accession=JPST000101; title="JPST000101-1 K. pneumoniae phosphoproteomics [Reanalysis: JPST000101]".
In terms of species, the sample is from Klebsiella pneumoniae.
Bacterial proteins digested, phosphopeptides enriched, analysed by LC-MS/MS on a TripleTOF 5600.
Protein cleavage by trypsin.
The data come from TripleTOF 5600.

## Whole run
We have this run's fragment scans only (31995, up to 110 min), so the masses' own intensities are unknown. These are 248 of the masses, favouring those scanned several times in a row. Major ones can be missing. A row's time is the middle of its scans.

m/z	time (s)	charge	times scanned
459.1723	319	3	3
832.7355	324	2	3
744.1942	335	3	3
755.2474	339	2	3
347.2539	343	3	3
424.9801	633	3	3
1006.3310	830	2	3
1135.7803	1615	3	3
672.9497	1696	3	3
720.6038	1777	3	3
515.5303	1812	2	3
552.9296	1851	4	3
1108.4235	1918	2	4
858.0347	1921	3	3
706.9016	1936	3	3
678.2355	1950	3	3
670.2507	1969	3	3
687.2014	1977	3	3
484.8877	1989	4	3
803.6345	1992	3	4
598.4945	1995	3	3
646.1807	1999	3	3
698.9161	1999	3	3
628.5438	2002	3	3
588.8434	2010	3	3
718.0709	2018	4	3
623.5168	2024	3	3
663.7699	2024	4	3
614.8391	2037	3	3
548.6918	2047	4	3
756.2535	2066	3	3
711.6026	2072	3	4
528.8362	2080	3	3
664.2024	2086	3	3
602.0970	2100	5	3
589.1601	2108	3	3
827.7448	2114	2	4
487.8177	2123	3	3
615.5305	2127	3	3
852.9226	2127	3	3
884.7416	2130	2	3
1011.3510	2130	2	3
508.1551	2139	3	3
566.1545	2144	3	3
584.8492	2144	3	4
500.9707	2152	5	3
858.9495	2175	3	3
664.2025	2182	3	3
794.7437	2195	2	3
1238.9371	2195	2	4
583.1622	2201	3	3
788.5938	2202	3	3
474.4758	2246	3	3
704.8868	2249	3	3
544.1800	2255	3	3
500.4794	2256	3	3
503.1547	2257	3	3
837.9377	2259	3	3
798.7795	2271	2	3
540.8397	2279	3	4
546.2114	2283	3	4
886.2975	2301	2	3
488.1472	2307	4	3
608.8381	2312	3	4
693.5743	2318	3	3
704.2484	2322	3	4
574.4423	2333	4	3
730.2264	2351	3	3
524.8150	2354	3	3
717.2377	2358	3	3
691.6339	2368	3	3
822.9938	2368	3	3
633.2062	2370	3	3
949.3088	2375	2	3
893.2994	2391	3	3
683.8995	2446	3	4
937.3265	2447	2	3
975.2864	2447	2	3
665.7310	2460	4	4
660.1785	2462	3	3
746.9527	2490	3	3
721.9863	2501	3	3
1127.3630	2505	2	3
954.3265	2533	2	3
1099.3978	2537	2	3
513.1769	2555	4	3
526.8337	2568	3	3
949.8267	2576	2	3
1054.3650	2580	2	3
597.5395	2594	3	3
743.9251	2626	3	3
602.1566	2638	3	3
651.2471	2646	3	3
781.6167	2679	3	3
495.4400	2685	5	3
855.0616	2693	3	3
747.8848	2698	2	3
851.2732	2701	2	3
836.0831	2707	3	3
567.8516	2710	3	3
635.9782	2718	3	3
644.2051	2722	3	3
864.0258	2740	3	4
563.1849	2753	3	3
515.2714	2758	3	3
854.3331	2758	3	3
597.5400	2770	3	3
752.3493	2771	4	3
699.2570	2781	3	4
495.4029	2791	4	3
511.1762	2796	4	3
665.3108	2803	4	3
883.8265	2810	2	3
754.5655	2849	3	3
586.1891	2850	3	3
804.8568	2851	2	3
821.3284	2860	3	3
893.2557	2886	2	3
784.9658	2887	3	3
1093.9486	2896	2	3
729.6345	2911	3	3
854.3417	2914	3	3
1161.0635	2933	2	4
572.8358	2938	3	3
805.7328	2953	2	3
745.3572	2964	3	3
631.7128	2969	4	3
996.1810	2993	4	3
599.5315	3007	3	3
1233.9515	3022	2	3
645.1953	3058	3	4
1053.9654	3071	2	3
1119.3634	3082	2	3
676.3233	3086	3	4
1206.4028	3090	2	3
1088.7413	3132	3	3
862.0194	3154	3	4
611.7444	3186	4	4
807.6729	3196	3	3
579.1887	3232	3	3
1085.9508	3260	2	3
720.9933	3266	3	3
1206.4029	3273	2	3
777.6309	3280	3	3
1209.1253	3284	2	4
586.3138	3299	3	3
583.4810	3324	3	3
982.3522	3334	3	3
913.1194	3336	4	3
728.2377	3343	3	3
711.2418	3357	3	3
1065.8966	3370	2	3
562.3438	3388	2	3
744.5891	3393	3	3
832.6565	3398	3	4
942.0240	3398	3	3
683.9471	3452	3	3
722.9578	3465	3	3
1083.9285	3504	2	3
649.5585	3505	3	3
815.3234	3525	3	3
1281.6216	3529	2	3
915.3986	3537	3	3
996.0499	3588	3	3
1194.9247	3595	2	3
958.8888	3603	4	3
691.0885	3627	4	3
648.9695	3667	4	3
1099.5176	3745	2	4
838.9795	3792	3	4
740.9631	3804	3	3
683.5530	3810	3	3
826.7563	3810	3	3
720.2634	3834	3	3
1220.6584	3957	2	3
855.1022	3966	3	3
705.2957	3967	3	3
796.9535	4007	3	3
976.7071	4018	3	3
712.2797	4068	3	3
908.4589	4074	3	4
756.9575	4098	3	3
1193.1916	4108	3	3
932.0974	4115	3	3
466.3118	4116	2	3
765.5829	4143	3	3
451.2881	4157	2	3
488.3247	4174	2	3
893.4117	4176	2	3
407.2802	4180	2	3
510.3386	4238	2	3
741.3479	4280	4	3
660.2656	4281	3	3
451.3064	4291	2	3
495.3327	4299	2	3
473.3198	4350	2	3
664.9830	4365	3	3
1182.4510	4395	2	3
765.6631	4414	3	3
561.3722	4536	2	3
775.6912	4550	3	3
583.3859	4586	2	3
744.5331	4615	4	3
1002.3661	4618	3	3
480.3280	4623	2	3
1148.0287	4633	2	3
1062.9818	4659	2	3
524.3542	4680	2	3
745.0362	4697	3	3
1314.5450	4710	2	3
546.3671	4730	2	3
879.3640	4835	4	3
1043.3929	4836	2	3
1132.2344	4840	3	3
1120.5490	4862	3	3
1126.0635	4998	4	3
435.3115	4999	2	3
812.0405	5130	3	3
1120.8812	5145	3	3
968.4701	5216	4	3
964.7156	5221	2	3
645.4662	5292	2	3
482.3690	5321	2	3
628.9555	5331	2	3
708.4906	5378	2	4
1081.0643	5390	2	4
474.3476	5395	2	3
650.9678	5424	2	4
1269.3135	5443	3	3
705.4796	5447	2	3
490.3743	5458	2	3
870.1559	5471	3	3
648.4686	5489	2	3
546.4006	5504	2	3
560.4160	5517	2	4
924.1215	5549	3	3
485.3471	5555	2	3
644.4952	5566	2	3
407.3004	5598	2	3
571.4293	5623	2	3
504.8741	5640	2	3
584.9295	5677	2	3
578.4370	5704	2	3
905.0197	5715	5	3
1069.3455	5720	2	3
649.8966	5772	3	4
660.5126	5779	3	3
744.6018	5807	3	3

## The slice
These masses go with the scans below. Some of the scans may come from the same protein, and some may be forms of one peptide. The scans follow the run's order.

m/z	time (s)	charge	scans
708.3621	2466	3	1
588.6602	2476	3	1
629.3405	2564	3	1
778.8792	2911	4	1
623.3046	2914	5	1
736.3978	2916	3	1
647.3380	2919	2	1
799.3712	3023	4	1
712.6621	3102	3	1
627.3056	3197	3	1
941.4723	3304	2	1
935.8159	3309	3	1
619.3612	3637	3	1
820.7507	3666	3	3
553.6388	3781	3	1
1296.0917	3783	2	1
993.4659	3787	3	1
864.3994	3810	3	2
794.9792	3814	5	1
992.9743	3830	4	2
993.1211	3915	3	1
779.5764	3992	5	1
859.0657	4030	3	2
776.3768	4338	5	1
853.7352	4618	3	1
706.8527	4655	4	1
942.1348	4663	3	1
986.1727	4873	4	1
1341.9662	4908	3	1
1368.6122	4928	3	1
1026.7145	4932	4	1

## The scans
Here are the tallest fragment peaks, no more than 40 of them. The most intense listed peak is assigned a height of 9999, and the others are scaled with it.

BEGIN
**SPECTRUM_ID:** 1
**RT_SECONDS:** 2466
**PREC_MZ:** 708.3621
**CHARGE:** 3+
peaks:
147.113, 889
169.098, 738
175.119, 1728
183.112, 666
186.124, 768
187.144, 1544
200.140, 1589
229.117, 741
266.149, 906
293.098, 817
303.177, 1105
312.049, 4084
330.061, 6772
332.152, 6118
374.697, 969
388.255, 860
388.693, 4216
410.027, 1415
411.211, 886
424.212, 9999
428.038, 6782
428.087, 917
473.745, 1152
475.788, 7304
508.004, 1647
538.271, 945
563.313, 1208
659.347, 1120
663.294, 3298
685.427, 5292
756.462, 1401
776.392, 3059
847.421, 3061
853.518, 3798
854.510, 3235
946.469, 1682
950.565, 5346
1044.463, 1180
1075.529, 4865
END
Peak identities:
mz,ion
147.113,y1
388.255,y3
685.427,y6
756.462,y7
853.518,y8
950.565,y9
475.788,y9++
1044.463,b9
411.211,b4-H3PO4
663.294,b6-H3PO4
332.152,b6-H3PO4++
388.693,b7-H3PO4++
847.421,b8-H3PO4
424.212,b8-H3PO4++
473.745,b9-H3PO4++
1075.529,b10-H3PO4
538.271,b10-H3PO4++
169.098,int. PA
229.117,int. DL
266.149,int. PPA
Best match: T[+79.9663]GNRHDLAVEPPAPTVLQK (confidence 99%)

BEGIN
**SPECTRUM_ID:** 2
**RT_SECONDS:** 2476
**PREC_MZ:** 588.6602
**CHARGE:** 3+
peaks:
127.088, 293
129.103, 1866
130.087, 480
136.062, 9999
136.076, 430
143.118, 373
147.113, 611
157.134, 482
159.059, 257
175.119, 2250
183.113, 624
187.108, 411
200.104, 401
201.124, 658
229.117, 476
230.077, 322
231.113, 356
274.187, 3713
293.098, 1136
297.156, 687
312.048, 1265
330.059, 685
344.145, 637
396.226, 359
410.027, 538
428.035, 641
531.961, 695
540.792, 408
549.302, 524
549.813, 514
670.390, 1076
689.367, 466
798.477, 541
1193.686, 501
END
Peak identities:
mz,ion
175.119,y1
274.187,y2
670.390,y6
798.477,y7
1193.686,y11
229.117,b2
344.145,b3
201.124,a2
297.156,int. QPA
396.226,int. VQPA
Best match: LDDVQPAQVKPLADVR (confidence 90%)

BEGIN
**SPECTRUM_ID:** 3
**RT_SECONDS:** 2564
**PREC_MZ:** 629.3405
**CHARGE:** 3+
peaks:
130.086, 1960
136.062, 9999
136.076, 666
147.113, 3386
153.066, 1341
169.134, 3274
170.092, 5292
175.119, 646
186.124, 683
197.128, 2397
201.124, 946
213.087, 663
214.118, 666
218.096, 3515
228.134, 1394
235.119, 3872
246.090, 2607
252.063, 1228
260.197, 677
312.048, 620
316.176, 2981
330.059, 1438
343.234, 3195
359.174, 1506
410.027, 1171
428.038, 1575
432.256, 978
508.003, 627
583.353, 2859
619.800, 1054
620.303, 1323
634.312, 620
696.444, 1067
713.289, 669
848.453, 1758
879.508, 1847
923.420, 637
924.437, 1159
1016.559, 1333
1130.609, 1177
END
Peak identities:
mz,ion
147.113,y1
343.234,y3
879.508,y8
1016.559,y9
1130.609,y10
246.090,b2
359.174,b3
130.086,y1-NH3
218.096,a2
Best match: NMINVALNHGTLQHPVK (confidence 90%)

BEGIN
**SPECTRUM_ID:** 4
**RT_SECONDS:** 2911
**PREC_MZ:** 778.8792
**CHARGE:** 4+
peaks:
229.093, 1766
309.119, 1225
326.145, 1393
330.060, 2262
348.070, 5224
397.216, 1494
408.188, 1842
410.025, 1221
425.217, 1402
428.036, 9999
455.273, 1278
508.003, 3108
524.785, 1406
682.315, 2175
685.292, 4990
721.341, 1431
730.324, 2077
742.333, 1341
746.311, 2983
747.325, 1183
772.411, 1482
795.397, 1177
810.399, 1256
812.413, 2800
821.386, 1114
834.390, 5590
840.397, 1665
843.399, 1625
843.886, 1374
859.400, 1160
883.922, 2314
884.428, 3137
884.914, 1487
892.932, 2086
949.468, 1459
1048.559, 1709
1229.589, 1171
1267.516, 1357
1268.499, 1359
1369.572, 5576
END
Peak identities:
mz,ion
746.311,y6
859.400,y7
455.273,b4
772.411,b7
843.399,b16++
892.932,b17++
949.468,b18++
682.315,y6-CH4SO
795.397,y7-CH4SO
834.390,b16-H2O++
883.922,b17-H2O++
884.428,b17-NH3++
Best match: RANLPGYLGNC[+57.0215]HSSGTVILDQLGEEHM[+15.9949]K (confidence 90%)

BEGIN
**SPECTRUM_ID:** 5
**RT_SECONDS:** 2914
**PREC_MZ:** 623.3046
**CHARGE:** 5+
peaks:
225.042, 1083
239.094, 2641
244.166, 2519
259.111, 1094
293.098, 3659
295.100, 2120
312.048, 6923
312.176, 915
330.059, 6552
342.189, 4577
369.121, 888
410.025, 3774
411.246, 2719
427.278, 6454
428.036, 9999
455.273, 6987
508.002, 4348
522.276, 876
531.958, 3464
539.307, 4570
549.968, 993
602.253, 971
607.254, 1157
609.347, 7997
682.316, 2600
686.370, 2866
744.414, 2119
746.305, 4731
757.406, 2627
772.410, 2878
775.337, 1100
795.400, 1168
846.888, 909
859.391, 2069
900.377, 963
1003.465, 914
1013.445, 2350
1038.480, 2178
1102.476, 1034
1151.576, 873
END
Same neutral mass as scan 4, at another charge and at about the same time. Recurring here: that scan's b4, b7, y6 and y7.
Peak identities:
mz,ion
746.305,y6
859.391,y7
1102.476,y9
342.189,b3
455.273,b4
609.347,b6
772.410,b7
682.316,y6-CH4SO
795.400,y7-CH4SO
1038.480,y9-CH4SO
427.278,a4
744.414,a7
Best match: RANLPGYLGNC[+57.0215]HSSGTVILDQLGEEHM[+15.9949]K (confidence 90%)

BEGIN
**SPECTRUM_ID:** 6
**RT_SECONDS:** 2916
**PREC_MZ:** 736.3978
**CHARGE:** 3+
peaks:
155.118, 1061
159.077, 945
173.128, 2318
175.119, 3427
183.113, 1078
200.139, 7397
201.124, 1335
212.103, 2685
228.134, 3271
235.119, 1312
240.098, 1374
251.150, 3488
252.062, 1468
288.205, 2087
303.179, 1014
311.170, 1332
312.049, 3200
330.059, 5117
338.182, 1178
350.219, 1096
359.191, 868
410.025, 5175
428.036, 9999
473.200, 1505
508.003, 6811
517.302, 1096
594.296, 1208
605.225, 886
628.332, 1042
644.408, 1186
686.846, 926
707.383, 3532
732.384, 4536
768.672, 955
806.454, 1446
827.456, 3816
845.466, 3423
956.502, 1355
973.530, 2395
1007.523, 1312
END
Peak identities:
mz,ion
517.302,y4
732.384,y6
845.466,y7
973.530,y8
201.124,b2
338.182,b3
594.296,b5
707.383,b6
806.454,b7
1007.523,b9
628.332,y5-NH3
827.456,y7-H2O
956.502,y8-NH3
183.113,b2-H2O
173.128,a2
473.200,int. SQQE
Best match: SLHQQLVSNVQQISQQEIK (confidence 99%)

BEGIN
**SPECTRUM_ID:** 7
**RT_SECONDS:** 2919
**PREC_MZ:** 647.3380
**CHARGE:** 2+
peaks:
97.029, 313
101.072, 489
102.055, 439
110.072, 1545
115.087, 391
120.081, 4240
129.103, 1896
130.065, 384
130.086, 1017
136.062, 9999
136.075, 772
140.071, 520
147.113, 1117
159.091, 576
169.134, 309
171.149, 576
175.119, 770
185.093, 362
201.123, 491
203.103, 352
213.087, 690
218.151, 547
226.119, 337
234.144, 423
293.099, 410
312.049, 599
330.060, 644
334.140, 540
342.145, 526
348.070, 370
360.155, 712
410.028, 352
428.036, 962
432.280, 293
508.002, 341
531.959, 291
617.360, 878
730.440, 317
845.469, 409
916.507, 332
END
Peak identities:
mz,ion
147.113,y1
218.151,y2
432.280,y4
617.360,y6
730.440,y7
845.469,y8
916.507,y9
129.103,y1-H2O
130.086,y1-NH3
201.123,y2-NH3
213.087,b2-H2O
360.155,b3-H2O
102.055,a1
203.103,a2
334.140,int. FAD
101.072,immonium Q
120.081,immonium F
Best match: ETFADIGQTIAK (confidence 99%)

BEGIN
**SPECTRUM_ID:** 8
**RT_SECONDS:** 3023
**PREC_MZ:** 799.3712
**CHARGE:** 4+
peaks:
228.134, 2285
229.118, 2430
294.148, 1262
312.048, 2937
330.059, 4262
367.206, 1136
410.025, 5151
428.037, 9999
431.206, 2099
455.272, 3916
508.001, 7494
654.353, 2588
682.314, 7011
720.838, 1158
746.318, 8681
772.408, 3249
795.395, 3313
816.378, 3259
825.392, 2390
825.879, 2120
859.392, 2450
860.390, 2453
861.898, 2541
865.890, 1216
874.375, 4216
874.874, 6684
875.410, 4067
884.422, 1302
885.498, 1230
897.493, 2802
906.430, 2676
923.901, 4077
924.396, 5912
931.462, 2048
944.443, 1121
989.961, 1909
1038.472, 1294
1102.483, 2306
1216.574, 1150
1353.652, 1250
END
Peak identities:
mz,ion
294.148,y2
431.206,y3
746.318,y6
859.392,y7
1102.483,y9
455.272,b4
772.408,b7
885.498,b8
1216.574,b11
1353.652,b12
720.838,b13++
816.378,b22+++
367.206,y3-CH4SO
682.314,y6-CH4SO
795.395,y7-CH4SO
874.375,b16-H2O++
874.874,b16-NH3++
923.901,b17-H2O++
924.396,b17-NH3++
228.134,int. NL
229.118,int. LD
860.390,y7 13C
Best match: RANLPGYLGNC[+57.0215]HSS[+79.9663]GTVILDQLGEEHM[+15.9949]K at M+2 (confidence 45%); alternatively RANLPGYLGNC[+57.0215]HSSGT[+79.9663]VILDQLGEEHM[+15.9949]K at M+2 (confidence 30%); alternatively RANLPGYLGNC[+57.0215]HS[+79.9663]SGTVILDQLGEEHM[+15.9949]K at M+2 (confidence 10%)
Positional isomers that this scan does not fully resolve.

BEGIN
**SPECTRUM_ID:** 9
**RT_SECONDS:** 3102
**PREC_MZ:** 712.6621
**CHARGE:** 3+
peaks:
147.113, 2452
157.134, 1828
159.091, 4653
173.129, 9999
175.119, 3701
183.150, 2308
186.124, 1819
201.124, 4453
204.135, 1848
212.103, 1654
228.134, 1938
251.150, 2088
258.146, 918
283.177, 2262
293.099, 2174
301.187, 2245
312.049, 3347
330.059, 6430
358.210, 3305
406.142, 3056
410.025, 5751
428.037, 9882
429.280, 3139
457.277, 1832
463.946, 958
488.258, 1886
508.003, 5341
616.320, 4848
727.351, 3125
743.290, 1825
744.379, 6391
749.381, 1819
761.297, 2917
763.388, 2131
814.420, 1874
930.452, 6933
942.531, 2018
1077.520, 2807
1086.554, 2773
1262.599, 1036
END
Peak identities:
mz,ion
175.119,y1
488.258,y4
616.320,y5
744.379,y6
930.452,y7
1077.520,y8
1262.599,y10
761.297,b7
727.351,y6-NH3
212.103,b2-H2O
743.290,b7-H2O
159.091,immonium W
Best match: QTASDEEINAFWQQNQAR (confidence 90%)
Further peaks fit a co-eluting peptide: TVEFM[+15.9949]AAEGVSHLYEVGPGK/3 at m/z 713.01, with y1 147.113, b2 201.124, y2 204.135, y3 301.187, y4 358.210, y5 457.277, y7 749.381, y10 1086.554

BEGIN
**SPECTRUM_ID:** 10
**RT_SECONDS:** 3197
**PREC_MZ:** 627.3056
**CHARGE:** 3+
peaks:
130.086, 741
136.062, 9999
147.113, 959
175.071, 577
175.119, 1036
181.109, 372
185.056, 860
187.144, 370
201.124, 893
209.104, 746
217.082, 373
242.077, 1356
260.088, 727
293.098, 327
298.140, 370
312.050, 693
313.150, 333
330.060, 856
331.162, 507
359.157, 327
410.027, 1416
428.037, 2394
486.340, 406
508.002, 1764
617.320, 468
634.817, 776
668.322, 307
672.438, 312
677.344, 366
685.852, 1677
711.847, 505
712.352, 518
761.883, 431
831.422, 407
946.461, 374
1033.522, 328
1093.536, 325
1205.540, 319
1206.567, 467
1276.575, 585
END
Peak identities:
mz,ion
147.113,y1
946.461,y8
1093.536,y9
711.847,y12++
260.088,b3
359.157,b4
130.086,y1-NH3
185.056,b2-H2O
242.077,b3-H2O
175.071,a2
331.162,a4
712.352,y12++ 13C
Best match: DSGVVSELFDERNDAVK (confidence 99%)

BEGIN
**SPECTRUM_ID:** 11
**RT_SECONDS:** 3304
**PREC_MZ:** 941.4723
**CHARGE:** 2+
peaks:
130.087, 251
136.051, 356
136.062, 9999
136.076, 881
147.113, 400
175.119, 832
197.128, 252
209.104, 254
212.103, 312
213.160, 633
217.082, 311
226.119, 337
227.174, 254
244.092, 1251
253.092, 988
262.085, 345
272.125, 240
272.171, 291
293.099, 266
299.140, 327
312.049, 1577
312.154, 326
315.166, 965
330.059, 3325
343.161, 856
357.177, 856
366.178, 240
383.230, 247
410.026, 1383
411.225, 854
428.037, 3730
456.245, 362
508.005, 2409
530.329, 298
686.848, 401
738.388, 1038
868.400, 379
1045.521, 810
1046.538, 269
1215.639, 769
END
Peak identities:
mz,ion
147.113,y1
530.329,y5
868.400,y8
244.092,b3
343.161,b4
456.245,b5
130.087,y1-NH3
1045.521,y11-H3PO4
1215.639,y13-H3PO4
315.166,a4
Best match: AGDVLLGISTSGNS[+79.9663]GNVIK (confidence 55%); alternatively AGDVLLGIS[+79.9663]TSGNSGNVIK (confidence 15%); alternatively AGDVLLGISTS[+79.9663]GNSGNVIK (confidence 10%); alternatively AGDVLLGIST[+79.9663]SGNSGNVIK (confidence 10%)
Positional isomers that this scan does not fully resolve.

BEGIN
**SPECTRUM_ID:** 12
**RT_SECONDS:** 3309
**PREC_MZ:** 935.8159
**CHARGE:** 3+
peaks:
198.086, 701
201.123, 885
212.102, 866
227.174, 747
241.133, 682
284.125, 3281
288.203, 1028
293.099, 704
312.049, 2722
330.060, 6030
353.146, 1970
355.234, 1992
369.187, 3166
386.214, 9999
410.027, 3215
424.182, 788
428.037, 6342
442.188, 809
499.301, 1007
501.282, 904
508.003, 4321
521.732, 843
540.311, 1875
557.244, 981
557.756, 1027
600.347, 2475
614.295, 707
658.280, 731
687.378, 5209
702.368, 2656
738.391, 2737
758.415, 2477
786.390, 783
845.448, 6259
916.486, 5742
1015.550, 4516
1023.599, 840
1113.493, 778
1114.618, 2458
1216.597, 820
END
Peak identities:
mz,ion
386.214,y3
499.301,y4
600.347,y5
227.174,b2
355.234,b3
540.311,b5
369.187,y3-NH3
1216.597,b12-NH3
284.125,int. PAD
Best match: LLQANPFSSSSTPADSAVVASATTIPNR at M+3 (confidence 60%)

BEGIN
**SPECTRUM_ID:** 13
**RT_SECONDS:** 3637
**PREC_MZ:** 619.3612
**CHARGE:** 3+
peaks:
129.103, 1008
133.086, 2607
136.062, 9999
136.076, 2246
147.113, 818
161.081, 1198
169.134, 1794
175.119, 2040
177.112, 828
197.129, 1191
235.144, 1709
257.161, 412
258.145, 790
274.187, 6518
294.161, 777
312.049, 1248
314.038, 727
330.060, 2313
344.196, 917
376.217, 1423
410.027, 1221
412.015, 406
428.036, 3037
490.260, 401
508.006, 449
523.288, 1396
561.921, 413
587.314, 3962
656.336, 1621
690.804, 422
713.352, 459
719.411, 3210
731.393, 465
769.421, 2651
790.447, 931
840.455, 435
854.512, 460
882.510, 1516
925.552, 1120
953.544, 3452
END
Peak identities:
mz,ion
147.113,y1
376.217,y3
523.288,y4
719.411,y6
790.447,y7
656.336,b5
769.421,b6
882.510,b7
953.544,b8
129.103,y1-H2O
257.161,y2-H2O
258.145,y2-NH3
854.512,a7
925.552,a8
344.196,int. PVF
Best match: QLREELLAIAPVFTQK (confidence 99%)

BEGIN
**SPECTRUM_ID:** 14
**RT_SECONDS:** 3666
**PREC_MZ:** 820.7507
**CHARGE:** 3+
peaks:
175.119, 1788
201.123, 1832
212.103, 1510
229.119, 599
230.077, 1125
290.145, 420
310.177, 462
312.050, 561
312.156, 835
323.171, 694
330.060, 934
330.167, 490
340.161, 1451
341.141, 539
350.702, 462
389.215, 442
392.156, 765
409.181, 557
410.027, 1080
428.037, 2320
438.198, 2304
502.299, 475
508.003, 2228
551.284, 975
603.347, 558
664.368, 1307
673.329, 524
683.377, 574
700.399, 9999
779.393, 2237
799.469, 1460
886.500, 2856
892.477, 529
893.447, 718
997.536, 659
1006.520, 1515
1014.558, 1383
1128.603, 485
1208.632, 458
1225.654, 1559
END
Peak identities:
mz,ion
175.119,y1
290.145,y2
389.215,y3
502.299,y4
603.347,y5
700.399,y6
350.702,y6++
799.469,y7
886.500,y8
1014.558,y9
1128.603,y10
1225.654,y11
230.077,b2
683.377,y6-NH3
997.536,y9-NH3
1208.632,y11-NH3
201.123,int. DL-CO
212.103,int. NP
229.119,int. DL
323.171,int. PPQ
340.161,int. PNQ
438.198,int. PPQD
551.284,int. PPQDL
664.368,int. PPQDLI
Best match: DNPPQDLIDLNPNQSVPTLVDR (confidence 99%)

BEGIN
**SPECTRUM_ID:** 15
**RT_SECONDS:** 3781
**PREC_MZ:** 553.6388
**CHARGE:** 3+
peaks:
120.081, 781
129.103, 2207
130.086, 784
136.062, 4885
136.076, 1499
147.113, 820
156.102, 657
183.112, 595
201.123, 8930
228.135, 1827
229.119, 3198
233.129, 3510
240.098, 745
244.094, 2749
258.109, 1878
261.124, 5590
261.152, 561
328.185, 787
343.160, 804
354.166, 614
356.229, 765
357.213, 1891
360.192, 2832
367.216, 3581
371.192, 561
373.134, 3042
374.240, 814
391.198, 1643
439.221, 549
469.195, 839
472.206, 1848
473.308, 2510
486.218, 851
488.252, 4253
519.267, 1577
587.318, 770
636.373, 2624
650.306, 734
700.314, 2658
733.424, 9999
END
Peak identities:
mz,ion
147.113,y1
374.240,y3
473.308,y4
636.373,y5
733.424,y6
367.216,y6++
229.119,b2
328.185,b3
700.314,b6
129.103,y1-H2O
130.086,y1-NH3
356.229,y3-H2O
357.213,y3-NH3
201.123,a2
228.135,int. VQ
233.129,int. PY-CO
240.098,int. QE-H2O
244.094,int. DQ
258.109,int. QE
261.124,int. PY
343.160,int. VDQ
360.192,int. PYV
371.192,int. QEL
373.134,int. DQE
391.198,int. YVQ
472.206,int. VDQE
486.218,int. DQEL
488.252,int. PYVQ
587.318,int. PYVQV
136.076,immonium Y
Best match: DIVDQELLPYVQVK (confidence 99%)

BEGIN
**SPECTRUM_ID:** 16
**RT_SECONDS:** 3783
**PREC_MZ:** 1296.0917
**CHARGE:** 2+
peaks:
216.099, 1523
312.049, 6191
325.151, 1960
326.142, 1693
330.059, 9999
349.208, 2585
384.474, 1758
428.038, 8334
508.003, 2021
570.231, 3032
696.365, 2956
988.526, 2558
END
Peak identities:
mz,ion
349.208,y3
696.365,y6
216.099,b2
988.526,y10-CH4SO
326.142,b3-H2O
Best match: NTQTGNWQAYDM[+15.9949]IAEGVSM[+15.9949]ITTK (confidence 60%)

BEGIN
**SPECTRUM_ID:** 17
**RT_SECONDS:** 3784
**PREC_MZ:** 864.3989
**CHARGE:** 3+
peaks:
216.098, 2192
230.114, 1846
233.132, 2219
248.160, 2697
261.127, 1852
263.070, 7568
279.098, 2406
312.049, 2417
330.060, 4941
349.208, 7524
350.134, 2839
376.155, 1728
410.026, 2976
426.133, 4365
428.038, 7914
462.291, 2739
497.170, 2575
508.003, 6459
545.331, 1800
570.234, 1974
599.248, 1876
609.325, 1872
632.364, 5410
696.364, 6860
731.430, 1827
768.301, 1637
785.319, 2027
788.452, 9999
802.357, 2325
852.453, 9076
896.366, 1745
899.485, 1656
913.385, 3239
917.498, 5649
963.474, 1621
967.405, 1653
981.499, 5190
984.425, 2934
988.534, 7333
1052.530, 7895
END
Peak identities:
mz,ion
248.160,y2
349.208,y3
462.291,y4
609.325,y5
696.364,y6
852.453,y8
981.499,y9
1052.530,y10
216.098,b2
802.357,b7
545.331,y5-CH4SO
632.364,y6-CH4SO
731.430,y7-CH4SO
788.452,y8-CH4SO
917.498,y9-CH4SO
963.474,y9-H2O
988.534,y10-CH4SO
599.248,b6-NH3
785.319,b7-NH3
913.385,b8-NH3
984.425,b9-NH3
350.134,int. AYD
376.155,int. DM[+15.9949]I
426.133,int. YDM[+15.9949]
497.170,int. AYDM[+15.9949]
Best match: NTQTGNWQAYDM[+15.9949]IAEGVSM[+15.9949]ITTK (confidence 90%)

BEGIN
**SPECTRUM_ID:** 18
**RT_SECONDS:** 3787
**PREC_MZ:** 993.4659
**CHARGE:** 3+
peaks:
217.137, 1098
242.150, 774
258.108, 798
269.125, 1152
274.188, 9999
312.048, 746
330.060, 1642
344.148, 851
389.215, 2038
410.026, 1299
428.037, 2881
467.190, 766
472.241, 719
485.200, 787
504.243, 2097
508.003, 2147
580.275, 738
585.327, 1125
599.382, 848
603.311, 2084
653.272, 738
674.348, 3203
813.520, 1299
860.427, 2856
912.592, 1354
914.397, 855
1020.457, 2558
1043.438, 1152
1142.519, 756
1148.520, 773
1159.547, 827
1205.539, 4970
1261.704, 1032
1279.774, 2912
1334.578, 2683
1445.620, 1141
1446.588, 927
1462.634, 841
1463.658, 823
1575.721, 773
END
Peak identities:
mz,ion
274.188,y2
389.215,y3
504.243,y4
603.311,y5
674.348,y6
860.427,y7
1020.457,y8
1148.520,y9
1205.539,y10
1334.578,y11
1462.634,y12
1575.721,y13
1159.547,b10
580.275,b10++
1445.620,y12-NH3
269.125,b3-H2O
485.200,b5-NH3
914.397,b8-NH3
1043.438,b9-NH3
1142.519,b10-NH3
242.150,int. IQ
258.108,int. QE
344.148,int. DEV
472.241,int. KDEV
Best match: QGTQSWKDEVLMIQEGQC[+57.0215]WAVDDVR (confidence 99%)

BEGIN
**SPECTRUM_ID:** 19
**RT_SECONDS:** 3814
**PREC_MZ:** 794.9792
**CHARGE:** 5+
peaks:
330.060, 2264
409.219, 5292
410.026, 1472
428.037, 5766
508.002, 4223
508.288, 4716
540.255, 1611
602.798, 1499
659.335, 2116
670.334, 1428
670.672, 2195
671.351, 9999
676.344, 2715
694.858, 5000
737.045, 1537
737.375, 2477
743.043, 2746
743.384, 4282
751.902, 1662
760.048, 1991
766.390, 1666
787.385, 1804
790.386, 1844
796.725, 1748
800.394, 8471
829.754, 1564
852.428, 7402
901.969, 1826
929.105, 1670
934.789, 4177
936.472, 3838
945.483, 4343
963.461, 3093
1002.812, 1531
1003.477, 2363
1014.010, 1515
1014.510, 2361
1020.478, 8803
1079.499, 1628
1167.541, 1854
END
Peak identities:
mz,ion
409.219,y3
508.288,y4
671.351,y5
800.394,y6
963.461,y7
1020.478,y8
1167.541,y9
602.798,b10++
659.335,b11++
694.858,b12++
852.428,b15++
901.969,b16++
945.483,b17++
1014.010,b18++
676.344,b18+++
743.043,b20+++
934.789,b25+++
1002.812,b27+++
936.472,b17-H2O++
743.384,b20+++ 13C
1014.510,b18++ 13C
Best match: YRENRPGYPAIAISDVSHLSC[+57.0215]VSNDFGYEYVFSR at M+2 (confidence 70%); alternatively YRENRPGYPAIAISDVSHLSC[+57.0215]VSN[+0.9840]DFGYEYVFSR at M+1 (confidence 15%)
The extra dalton could be deamidation or an isotope peak.

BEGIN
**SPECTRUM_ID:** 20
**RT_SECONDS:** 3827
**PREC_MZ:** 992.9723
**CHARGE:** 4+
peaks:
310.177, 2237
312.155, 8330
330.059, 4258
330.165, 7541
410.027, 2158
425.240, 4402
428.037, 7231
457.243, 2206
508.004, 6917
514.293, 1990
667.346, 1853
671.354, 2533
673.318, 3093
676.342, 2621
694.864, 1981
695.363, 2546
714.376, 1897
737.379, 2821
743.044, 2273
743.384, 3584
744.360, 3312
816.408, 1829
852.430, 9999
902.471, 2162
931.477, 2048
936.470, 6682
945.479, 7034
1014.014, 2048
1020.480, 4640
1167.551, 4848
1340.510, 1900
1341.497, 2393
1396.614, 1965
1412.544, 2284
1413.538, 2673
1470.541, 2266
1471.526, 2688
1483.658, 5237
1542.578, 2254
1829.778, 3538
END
Peak identities:
mz,ion
671.354,y5
1020.480,y8
1167.551,y9
1396.614,y11
1483.658,y12
1829.778,y15
816.408,b6
694.864,b12++
852.430,b15++
945.479,b17++
1014.014,b18++
676.342,b18+++
743.044,b20+++
936.470,b17-H2O++
695.363,b12++ 13C
743.384,b20+++ 13C
Best match: YRENRPGYPAIAISDVSHLSC[+57.0215]VSNDFGYEYVFSR (confidence 90%)

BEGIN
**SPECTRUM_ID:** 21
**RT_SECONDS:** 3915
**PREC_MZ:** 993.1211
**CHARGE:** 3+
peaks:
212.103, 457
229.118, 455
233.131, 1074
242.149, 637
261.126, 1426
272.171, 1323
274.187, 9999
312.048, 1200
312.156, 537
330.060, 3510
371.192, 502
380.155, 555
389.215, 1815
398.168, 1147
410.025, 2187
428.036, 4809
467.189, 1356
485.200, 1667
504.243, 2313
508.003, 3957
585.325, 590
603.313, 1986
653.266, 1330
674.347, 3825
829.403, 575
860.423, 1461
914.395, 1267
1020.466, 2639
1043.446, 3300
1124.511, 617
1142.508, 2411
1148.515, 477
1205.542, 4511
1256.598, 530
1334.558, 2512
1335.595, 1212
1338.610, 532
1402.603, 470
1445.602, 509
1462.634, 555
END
Relative to scan 18, the neutral mass is about 1.03 Da lighter. Shared peaks include scan 18's y5, y6, y7, y8, y9, y10, y11 and y12.
Peak identities:
mz,ion
274.187,y2
389.215,y3
504.243,y4
603.313,y5
674.347,y6
860.423,y7
1020.466,y8
1148.515,y9
1205.542,y10
1334.558,y11
1462.634,y12
398.168,b4
485.200,b5
914.395,b8
1043.446,b9
1142.508,b10
1402.603,b12
1445.602,y12-NH3
380.155,b4-H2O
467.189,b5-H2O
653.266,b6-H2O
1124.511,b10-H2O
229.118,int. EV
233.131,int. LM[+15.9949]-CO
242.149,int. IQ
261.126,int. LM[+15.9949]
371.192,int. IQE
Best match: [-17.0265]-QGTQSWKDEVLM[+15.9949]IQEGQC[+57.0215]WAVDDVR (confidence 99%)

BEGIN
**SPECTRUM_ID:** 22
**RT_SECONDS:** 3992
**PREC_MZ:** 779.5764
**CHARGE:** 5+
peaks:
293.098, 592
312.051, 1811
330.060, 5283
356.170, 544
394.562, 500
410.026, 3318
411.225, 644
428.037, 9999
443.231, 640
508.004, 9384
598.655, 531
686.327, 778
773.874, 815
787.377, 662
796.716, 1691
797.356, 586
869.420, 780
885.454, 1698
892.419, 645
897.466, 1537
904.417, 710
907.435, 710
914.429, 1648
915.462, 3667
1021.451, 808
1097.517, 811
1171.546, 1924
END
Peak identities:
mz,ion
686.327,y6
787.377,y7
1171.546,y10
885.454,b7
443.231,b7++
Best match: RLPELM[+15.9949]ELVGEDDILILTADHGC[+57.0215]DPTWTGTDHTR at M+1 (confidence 60%)

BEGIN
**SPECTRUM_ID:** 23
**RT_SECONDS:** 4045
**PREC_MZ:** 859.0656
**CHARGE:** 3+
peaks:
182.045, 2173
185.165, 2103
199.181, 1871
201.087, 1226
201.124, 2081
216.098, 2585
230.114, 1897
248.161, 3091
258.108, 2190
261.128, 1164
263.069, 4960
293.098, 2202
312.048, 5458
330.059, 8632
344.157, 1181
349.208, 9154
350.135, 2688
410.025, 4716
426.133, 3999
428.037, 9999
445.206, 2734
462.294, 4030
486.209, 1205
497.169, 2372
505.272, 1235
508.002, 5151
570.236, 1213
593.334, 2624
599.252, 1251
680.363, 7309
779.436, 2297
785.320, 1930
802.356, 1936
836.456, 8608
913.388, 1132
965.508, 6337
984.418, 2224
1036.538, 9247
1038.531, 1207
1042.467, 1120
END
Against scan 17, this peptide measures about 16.00 Da lighter. The peaks in common include scan 17's b2, b7, y2, y3 and y4. Moved by the same mass: that scan's y5 to 593.334, y6 to 680.363, y8 to 836.456, y9 to 965.508, y10 to 1036.538.
Peak identities:
mz,ion
248.161,y2
349.208,y3
462.294,y4
593.334,y5
680.363,y6
779.436,y7
836.456,y8
965.508,y9
1036.538,y10
216.098,b2
344.157,b3
445.206,b4
802.356,b7
599.252,b6-NH3
785.320,b7-NH3
913.388,b8-NH3
984.418,b9-NH3
201.087,int. AE
230.114,int. TQ
258.108,int. AEG
261.128,int. M[+15.9949]I
263.069,int. DM[+15.9949]
350.135,int. AYD
426.133,int. YDM[+15.9949]
486.209,int. GNWQ
497.169,int. AYDM[+15.9949]
Best match: NTQTGNWQAYDM[+15.9949]IAEGVSMITTK (confidence 99%)

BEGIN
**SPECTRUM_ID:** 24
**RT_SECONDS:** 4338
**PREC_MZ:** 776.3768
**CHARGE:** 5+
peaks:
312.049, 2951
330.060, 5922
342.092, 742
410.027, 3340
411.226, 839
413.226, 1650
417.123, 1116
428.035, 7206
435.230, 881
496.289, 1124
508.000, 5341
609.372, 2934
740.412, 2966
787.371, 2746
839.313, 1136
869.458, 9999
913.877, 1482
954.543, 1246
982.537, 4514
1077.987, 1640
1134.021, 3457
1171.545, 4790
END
Peak identities:
mz,ion
413.226,y3
787.371,y7
1171.545,y10
913.877,y16++
1134.021,y20++
496.289,b4
609.372,b5
740.412,b6
869.458,b7
435.230,b7++
982.537,b8
954.543,a8
417.123,int. GEDD
Best match: RLPELMELVGEDDILILTADHGC[+57.0215]DPTWTGTDHTR at M+1 (confidence 90%)

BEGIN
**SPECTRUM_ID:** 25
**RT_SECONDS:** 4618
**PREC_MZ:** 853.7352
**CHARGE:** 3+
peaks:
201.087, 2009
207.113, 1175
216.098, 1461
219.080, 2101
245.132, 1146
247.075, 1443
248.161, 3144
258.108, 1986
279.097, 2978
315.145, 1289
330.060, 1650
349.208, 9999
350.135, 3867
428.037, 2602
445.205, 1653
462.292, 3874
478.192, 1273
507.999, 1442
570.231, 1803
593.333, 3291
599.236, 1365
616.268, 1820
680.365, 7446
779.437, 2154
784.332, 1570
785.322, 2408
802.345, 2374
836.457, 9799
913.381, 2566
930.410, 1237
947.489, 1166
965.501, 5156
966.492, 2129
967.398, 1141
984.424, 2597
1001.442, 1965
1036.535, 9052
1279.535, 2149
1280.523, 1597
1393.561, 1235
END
Relative to scan 23, this peptide measures about 15.99 Da lighter. Recurring here: that scan's y3, y4, y5, y6, y7, y8, y9 and y10.
Peak identities:
mz,ion
248.161,y2
349.208,y3
462.292,y4
593.333,y5
680.365,y6
779.437,y7
836.457,y8
965.501,y9
1036.535,y10
216.098,b2
445.205,b4
616.268,b6
802.345,b7
930.410,b8
1001.442,b9
1279.535,b11
947.489,y9-H2O
599.236,b6-NH3
784.332,b7-H2O
785.322,b7-NH3
913.381,b8-NH3
984.424,b9-NH3
1393.561,b12-NH3
201.087,int. AE
219.080,int. SM
245.132,int. MI
247.075,int. DM
258.108,int. AEG
279.097,int. YD
315.145,int. WQ
350.135,int. AYD
478.192,int. QAYD
Best match: NTQTGNWQAYDMIAEGVSMITTK (confidence 99%)

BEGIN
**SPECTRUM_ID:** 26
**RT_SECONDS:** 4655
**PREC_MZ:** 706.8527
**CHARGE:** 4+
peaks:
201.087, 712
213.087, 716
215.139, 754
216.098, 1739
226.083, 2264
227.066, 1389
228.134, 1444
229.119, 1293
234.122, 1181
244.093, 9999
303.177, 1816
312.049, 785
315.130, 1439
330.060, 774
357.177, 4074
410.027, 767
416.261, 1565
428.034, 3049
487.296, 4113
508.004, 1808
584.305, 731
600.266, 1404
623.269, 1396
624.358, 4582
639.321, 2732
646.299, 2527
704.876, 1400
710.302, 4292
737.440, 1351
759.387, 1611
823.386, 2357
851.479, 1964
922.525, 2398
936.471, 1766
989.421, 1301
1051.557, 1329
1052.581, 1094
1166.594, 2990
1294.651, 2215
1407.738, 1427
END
Peak identities:
mz,ion
303.177,y2
416.261,y3
487.296,y4
624.358,y5
737.440,y6
851.479,y7
922.525,y8
1051.557,y9
1166.594,y10
1294.651,y11
1407.738,y12
244.093,b2
357.177,b3
600.266,b5
639.321,y11-NH3++
226.083,b2-H2O
227.066,b2-NH3
216.098,a2
201.087,int. EA
215.139,int. TL
228.134,int. LN
315.130,int. NEA
Best match: NELNEAAETLANFLQDEANIHAIQR (confidence 99%)

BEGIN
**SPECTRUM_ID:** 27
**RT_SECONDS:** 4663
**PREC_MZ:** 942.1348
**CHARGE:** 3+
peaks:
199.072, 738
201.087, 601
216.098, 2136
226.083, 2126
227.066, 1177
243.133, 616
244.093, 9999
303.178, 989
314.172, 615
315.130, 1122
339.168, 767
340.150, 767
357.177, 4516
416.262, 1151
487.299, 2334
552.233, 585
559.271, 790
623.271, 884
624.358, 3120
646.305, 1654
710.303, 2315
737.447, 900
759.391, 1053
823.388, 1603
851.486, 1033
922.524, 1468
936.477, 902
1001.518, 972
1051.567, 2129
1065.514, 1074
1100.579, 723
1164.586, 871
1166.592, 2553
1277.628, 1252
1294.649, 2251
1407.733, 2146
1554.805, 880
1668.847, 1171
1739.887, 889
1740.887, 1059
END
The same neutral mass as scan 26, in a different charge state and at about the same time. The peaks in common include that scan's y5, y6, y7, y8, y9, y10, y11 and y12.
Peak identities:
mz,ion
303.178,y2
416.262,y3
487.299,y4
624.358,y5
737.447,y6
851.486,y7
922.524,y8
1051.567,y9
1166.592,y10
1294.649,y11
1407.733,y12
1554.805,y13
1668.847,y14
1739.887,y15
244.093,b2
357.177,b3
1277.628,y11-NH3
226.083,b2-H2O
227.066,b2-NH3
339.168,b3-H2O
340.150,b3-NH3
216.098,a2
201.087,int. EA
243.133,int. EL
315.130,int. NEA
1740.887,y15 13C
Best match: NELNEAAETLANFLQDEANIHAIQR (confidence 99%)

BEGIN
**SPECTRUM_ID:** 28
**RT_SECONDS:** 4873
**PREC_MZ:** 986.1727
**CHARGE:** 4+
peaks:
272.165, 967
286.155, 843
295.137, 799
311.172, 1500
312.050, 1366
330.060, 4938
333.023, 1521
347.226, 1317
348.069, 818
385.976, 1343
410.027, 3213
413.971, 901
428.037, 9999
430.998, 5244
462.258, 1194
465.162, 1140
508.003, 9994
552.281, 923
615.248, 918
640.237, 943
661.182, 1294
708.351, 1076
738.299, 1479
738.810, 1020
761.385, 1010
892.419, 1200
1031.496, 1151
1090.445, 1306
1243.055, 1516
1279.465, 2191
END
Peak identities: none
Best match: not identified

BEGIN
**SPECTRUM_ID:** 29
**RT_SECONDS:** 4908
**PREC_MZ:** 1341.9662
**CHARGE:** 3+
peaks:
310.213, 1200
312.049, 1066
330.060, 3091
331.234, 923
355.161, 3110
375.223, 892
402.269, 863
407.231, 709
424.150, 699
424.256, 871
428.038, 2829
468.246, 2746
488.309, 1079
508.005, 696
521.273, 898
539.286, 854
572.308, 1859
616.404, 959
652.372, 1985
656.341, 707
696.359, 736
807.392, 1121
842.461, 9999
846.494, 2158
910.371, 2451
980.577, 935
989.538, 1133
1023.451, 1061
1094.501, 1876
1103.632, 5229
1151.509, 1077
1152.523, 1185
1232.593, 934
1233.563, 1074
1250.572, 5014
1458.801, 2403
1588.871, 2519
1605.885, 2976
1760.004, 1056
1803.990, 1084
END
Peak identities:
mz,ion
375.223,y3
488.309,y4
842.461,y7
989.538,y8
910.371,b8
1023.451,b9
1094.501,b10
1151.509,b11
1250.572,b12
1232.593,b12-H2O
310.213,int. PVL
355.161,int. PQE
468.246,int. PQEL
572.308,int. PVLFD
696.359,int. PQELLD
Best match: DTPSGHWEIAGVPVLFDWGYFSDQENSFPQELLDK (confidence 90%)

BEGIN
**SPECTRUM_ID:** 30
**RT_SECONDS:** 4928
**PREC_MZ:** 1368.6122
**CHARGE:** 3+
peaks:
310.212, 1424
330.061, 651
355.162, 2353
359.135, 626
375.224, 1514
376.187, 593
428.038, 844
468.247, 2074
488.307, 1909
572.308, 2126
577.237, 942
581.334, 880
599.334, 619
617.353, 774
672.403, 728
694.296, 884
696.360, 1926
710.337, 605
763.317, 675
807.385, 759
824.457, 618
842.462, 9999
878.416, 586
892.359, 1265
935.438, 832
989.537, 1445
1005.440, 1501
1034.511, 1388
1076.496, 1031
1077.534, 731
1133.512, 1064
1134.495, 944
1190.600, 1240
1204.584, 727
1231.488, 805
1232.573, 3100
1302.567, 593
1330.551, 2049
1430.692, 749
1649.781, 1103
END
Against scan 29, this peptide measures about 79.94 Da heavier. Shared peaks include that scan's y3, y4, y7 and y8.
Peak identities:
mz,ion
375.224,y3
488.307,y4
617.353,y5
842.462,y7
989.537,y8
1190.600,y10
1649.781,y14
1231.488,b11
1330.551,b12
599.334,y5-H2O
824.457,y7-H2O
1430.692,y12-NH3
577.237,b6-H3PO4
763.317,b7-H3PO4
892.359,b8-H3PO4
1005.440,b9-H3PO4
1076.496,b10-H3PO4
1133.512,b11-H3PO4
1232.573,b12-H3PO4
310.212,int. PVL
355.162,int. PQE
359.135,int. DWG
376.187,int. LFD
468.247,int. PQEL
572.308,int. PVLFD
581.334,int. PQELL
694.296,int. PSGHWE
696.360,int. PQELLD
Best match: DT[+79.9663]PSGHWEIAGVPVLFDWGYFSDQENSFPQELLDK (confidence 60%); alternatively DTPS[+79.9663]GHWEIAGVPVLFDWGYFSDQENSFPQELLDK (confidence 30%)
Positional isomers that this scan does not fully resolve.

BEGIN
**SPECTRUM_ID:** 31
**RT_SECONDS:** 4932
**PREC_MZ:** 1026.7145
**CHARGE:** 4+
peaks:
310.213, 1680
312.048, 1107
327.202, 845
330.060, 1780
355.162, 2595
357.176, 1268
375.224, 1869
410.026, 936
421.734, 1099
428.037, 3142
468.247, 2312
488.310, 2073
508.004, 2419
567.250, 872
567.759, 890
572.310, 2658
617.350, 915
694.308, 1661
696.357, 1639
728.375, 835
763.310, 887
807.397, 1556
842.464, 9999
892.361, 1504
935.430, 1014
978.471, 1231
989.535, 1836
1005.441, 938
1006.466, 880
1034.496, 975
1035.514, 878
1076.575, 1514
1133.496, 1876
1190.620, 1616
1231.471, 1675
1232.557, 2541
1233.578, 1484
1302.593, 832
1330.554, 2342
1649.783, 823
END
Against scan 29, the neutral mass is about 79.95 Da heavier. Shared peaks include that scan's y3, y4, y7 and y8. Shifted by that mass: that scan's b11 to 1231.471, b12 to 1330.554.
Peak identities:
mz,ion
375.224,y3
488.310,y4
617.350,y5
842.464,y7
421.734,y7++
989.535,y8
1076.575,y9
1190.620,y10
1649.783,y14
1231.471,b11
1330.554,b12
728.375,y6-NH3
763.310,b7-H3PO4
892.361,b8-H3PO4
1005.441,b9-H3PO4
1133.496,b11-H3PO4
567.250,b11-H3PO4++
1232.557,b12-H3PO4
310.213,int. PVL
355.162,int. PQE
468.247,int. PQEL
572.310,int. PVLFD
696.357,int. PQELLD
Best match: DT[+79.9663]PSGHWEIAGVPVLFDWGYFSDQENSFPQELLDK (confidence 60%); alternatively DTPS[+79.9663]GHWEIAGVPVLFDWGYFSDQENSFPQELLDK (confidence 30%)
Positional isomers that this scan does not fully resolve.

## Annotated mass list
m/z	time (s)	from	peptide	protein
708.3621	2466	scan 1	T[+79.9663]GNRHDLAVEPPAPTVLQK	deoB
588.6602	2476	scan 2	LDDVQPAQVKPLADVR	Periplasmic chaperone PpiD (A0A422ZQ93)
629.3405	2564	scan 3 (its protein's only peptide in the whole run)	NMINVALNHGTLQHPVK	rpsE (rests on one peptide)
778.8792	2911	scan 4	RANLPGYLGNC[+57.0215]HSSGTVILDQLGEEHM[+15.9949]K	deoB
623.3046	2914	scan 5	RANLPGYLGNC[+57.0215]HSSGTVILDQLGEEHM[+15.9949]K	deoB
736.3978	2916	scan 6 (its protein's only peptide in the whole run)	SLHQQLVSNVQQISQQEIK	Lipoprotein (A0A332QBW0) (rests on one peptide)
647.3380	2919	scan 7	ETFADIGQTIAK	deoB
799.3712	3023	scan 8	RANLPGYLGNC[+57.0215]HSS[+79.9663]GTVILDQLGEEHM[+15.9949]K at M+2 (site uncertain)	deoB
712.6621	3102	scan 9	QTASDEEINAFWQQNQAR	Periplasmic chaperone PpiD (A0A422ZQ93)
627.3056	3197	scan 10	DSGVVSELFDERNDAVK	ppsA
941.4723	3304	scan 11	AGDVLLGISTSGNS[+79.9663]GNVIK (site uncertain)	gmhA
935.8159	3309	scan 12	LLQANPFSSSSTPADSAVVASATTIPNR at M+3 (uncertain)	ybjP, if the peptide is right
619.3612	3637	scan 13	QLREELLAIAPVFTQK	sspA
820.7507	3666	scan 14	DNPPQDLIDLNPNQSVPTLVDR	sspA
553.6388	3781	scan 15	DIVDQELLPYVQVK	mlaC
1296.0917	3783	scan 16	NTQTGNWQAYDM[+15.9949]IAEGVSM[+15.9949]ITTK (uncertain)	mlaC, if the peptide is right
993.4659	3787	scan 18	QGTQSWKDEVLMIQEGQC[+57.0215]WAVDDVR	ybjP
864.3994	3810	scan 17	NTQTGNWQAYDM[+15.9949]IAEGVSM[+15.9949]ITTK	mlaC
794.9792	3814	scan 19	YRENRPGYPAIAISDVSHLSC[+57.0215]VSNDFGYEYVFSR at M+2 (uncertain)	gmhA
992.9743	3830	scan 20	YRENRPGYPAIAISDVSHLSC[+57.0215]VSNDFGYEYVFSR	gmhA
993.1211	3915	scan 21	[-17.0265]-QGTQSWKDEVLM[+15.9949]IQEGQC[+57.0215]WAVDDVR	ybjP
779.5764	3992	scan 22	RLPELM[+15.9949]ELVGEDDILILTADHGC[+57.0215]DPTWTGTDHTR at M+1 (uncertain)	deoB, if the peptide is right
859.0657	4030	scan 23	NTQTGNWQAYDM[+15.9949]IAEGVSMITTK	mlaC
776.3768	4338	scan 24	RLPELMELVGEDDILILTADHGC[+57.0215]DPTWTGTDHTR at M+1	deoB
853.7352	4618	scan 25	NTQTGNWQAYDMIAEGVSMITTK	mlaC
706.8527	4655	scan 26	NELNEAAETLANFLQDEANIHAIQR	gmhA
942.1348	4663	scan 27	NELNEAAETLANFLQDEANIHAIQR	gmhA
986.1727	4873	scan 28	no label	-
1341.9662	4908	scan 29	DTPSGHWEIAGVPVLFDWGYFSDQENSFPQELLDK	deoB
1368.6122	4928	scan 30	DT[+79.9663]PSGHWEIAGVPVLFDWGYFSDQENSFPQELLDK (site uncertain)	deoB
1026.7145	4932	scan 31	DT[+79.9663]PSGHWEIAGVPVLFDWGYFSDQENSFPQELLDK (site uncertain)	deoB

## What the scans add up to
- Scans 1, 4, 5, 7, 8, 24, 29, 30 and 31: 5 peptides of Phosphopentomutase (deoB, A6THZ8). These scans cover residues 101-135, 139-166, 231-249, 332-365 and 386-397 of its 411 residues. Scan 22 may belong here too.
- Scans 2 and 9: 2 peptides of Periplasmic chaperone PpiD (B5L96_18695, A0A422ZQ93). These scans cover residues 207-224 and 353-368 of its 624 residues.
- Scans 11, 19, 20, 26 and 27: 3 peptides of Phosphoheptose isomerase (gmhA, A6T518). These scans cover residues 8-32, 70-103 and 111-129 of its 193 residues.
- Scans 13 and 14: 2 peptides of Stringent starvation protein A (sspA, A0A927DUU0). These scans cover residues 44-65 and 131-146 of its 213 residues.
- Scans 15, 17, 23 and 25: 2 peptides of Intermembrane phospholipid transport system binding protein MlaC (mlaC, A0A2X3F906). These scans cover residues 58-71 and 155-177 of its 211 residues. Scan 16 may belong here too.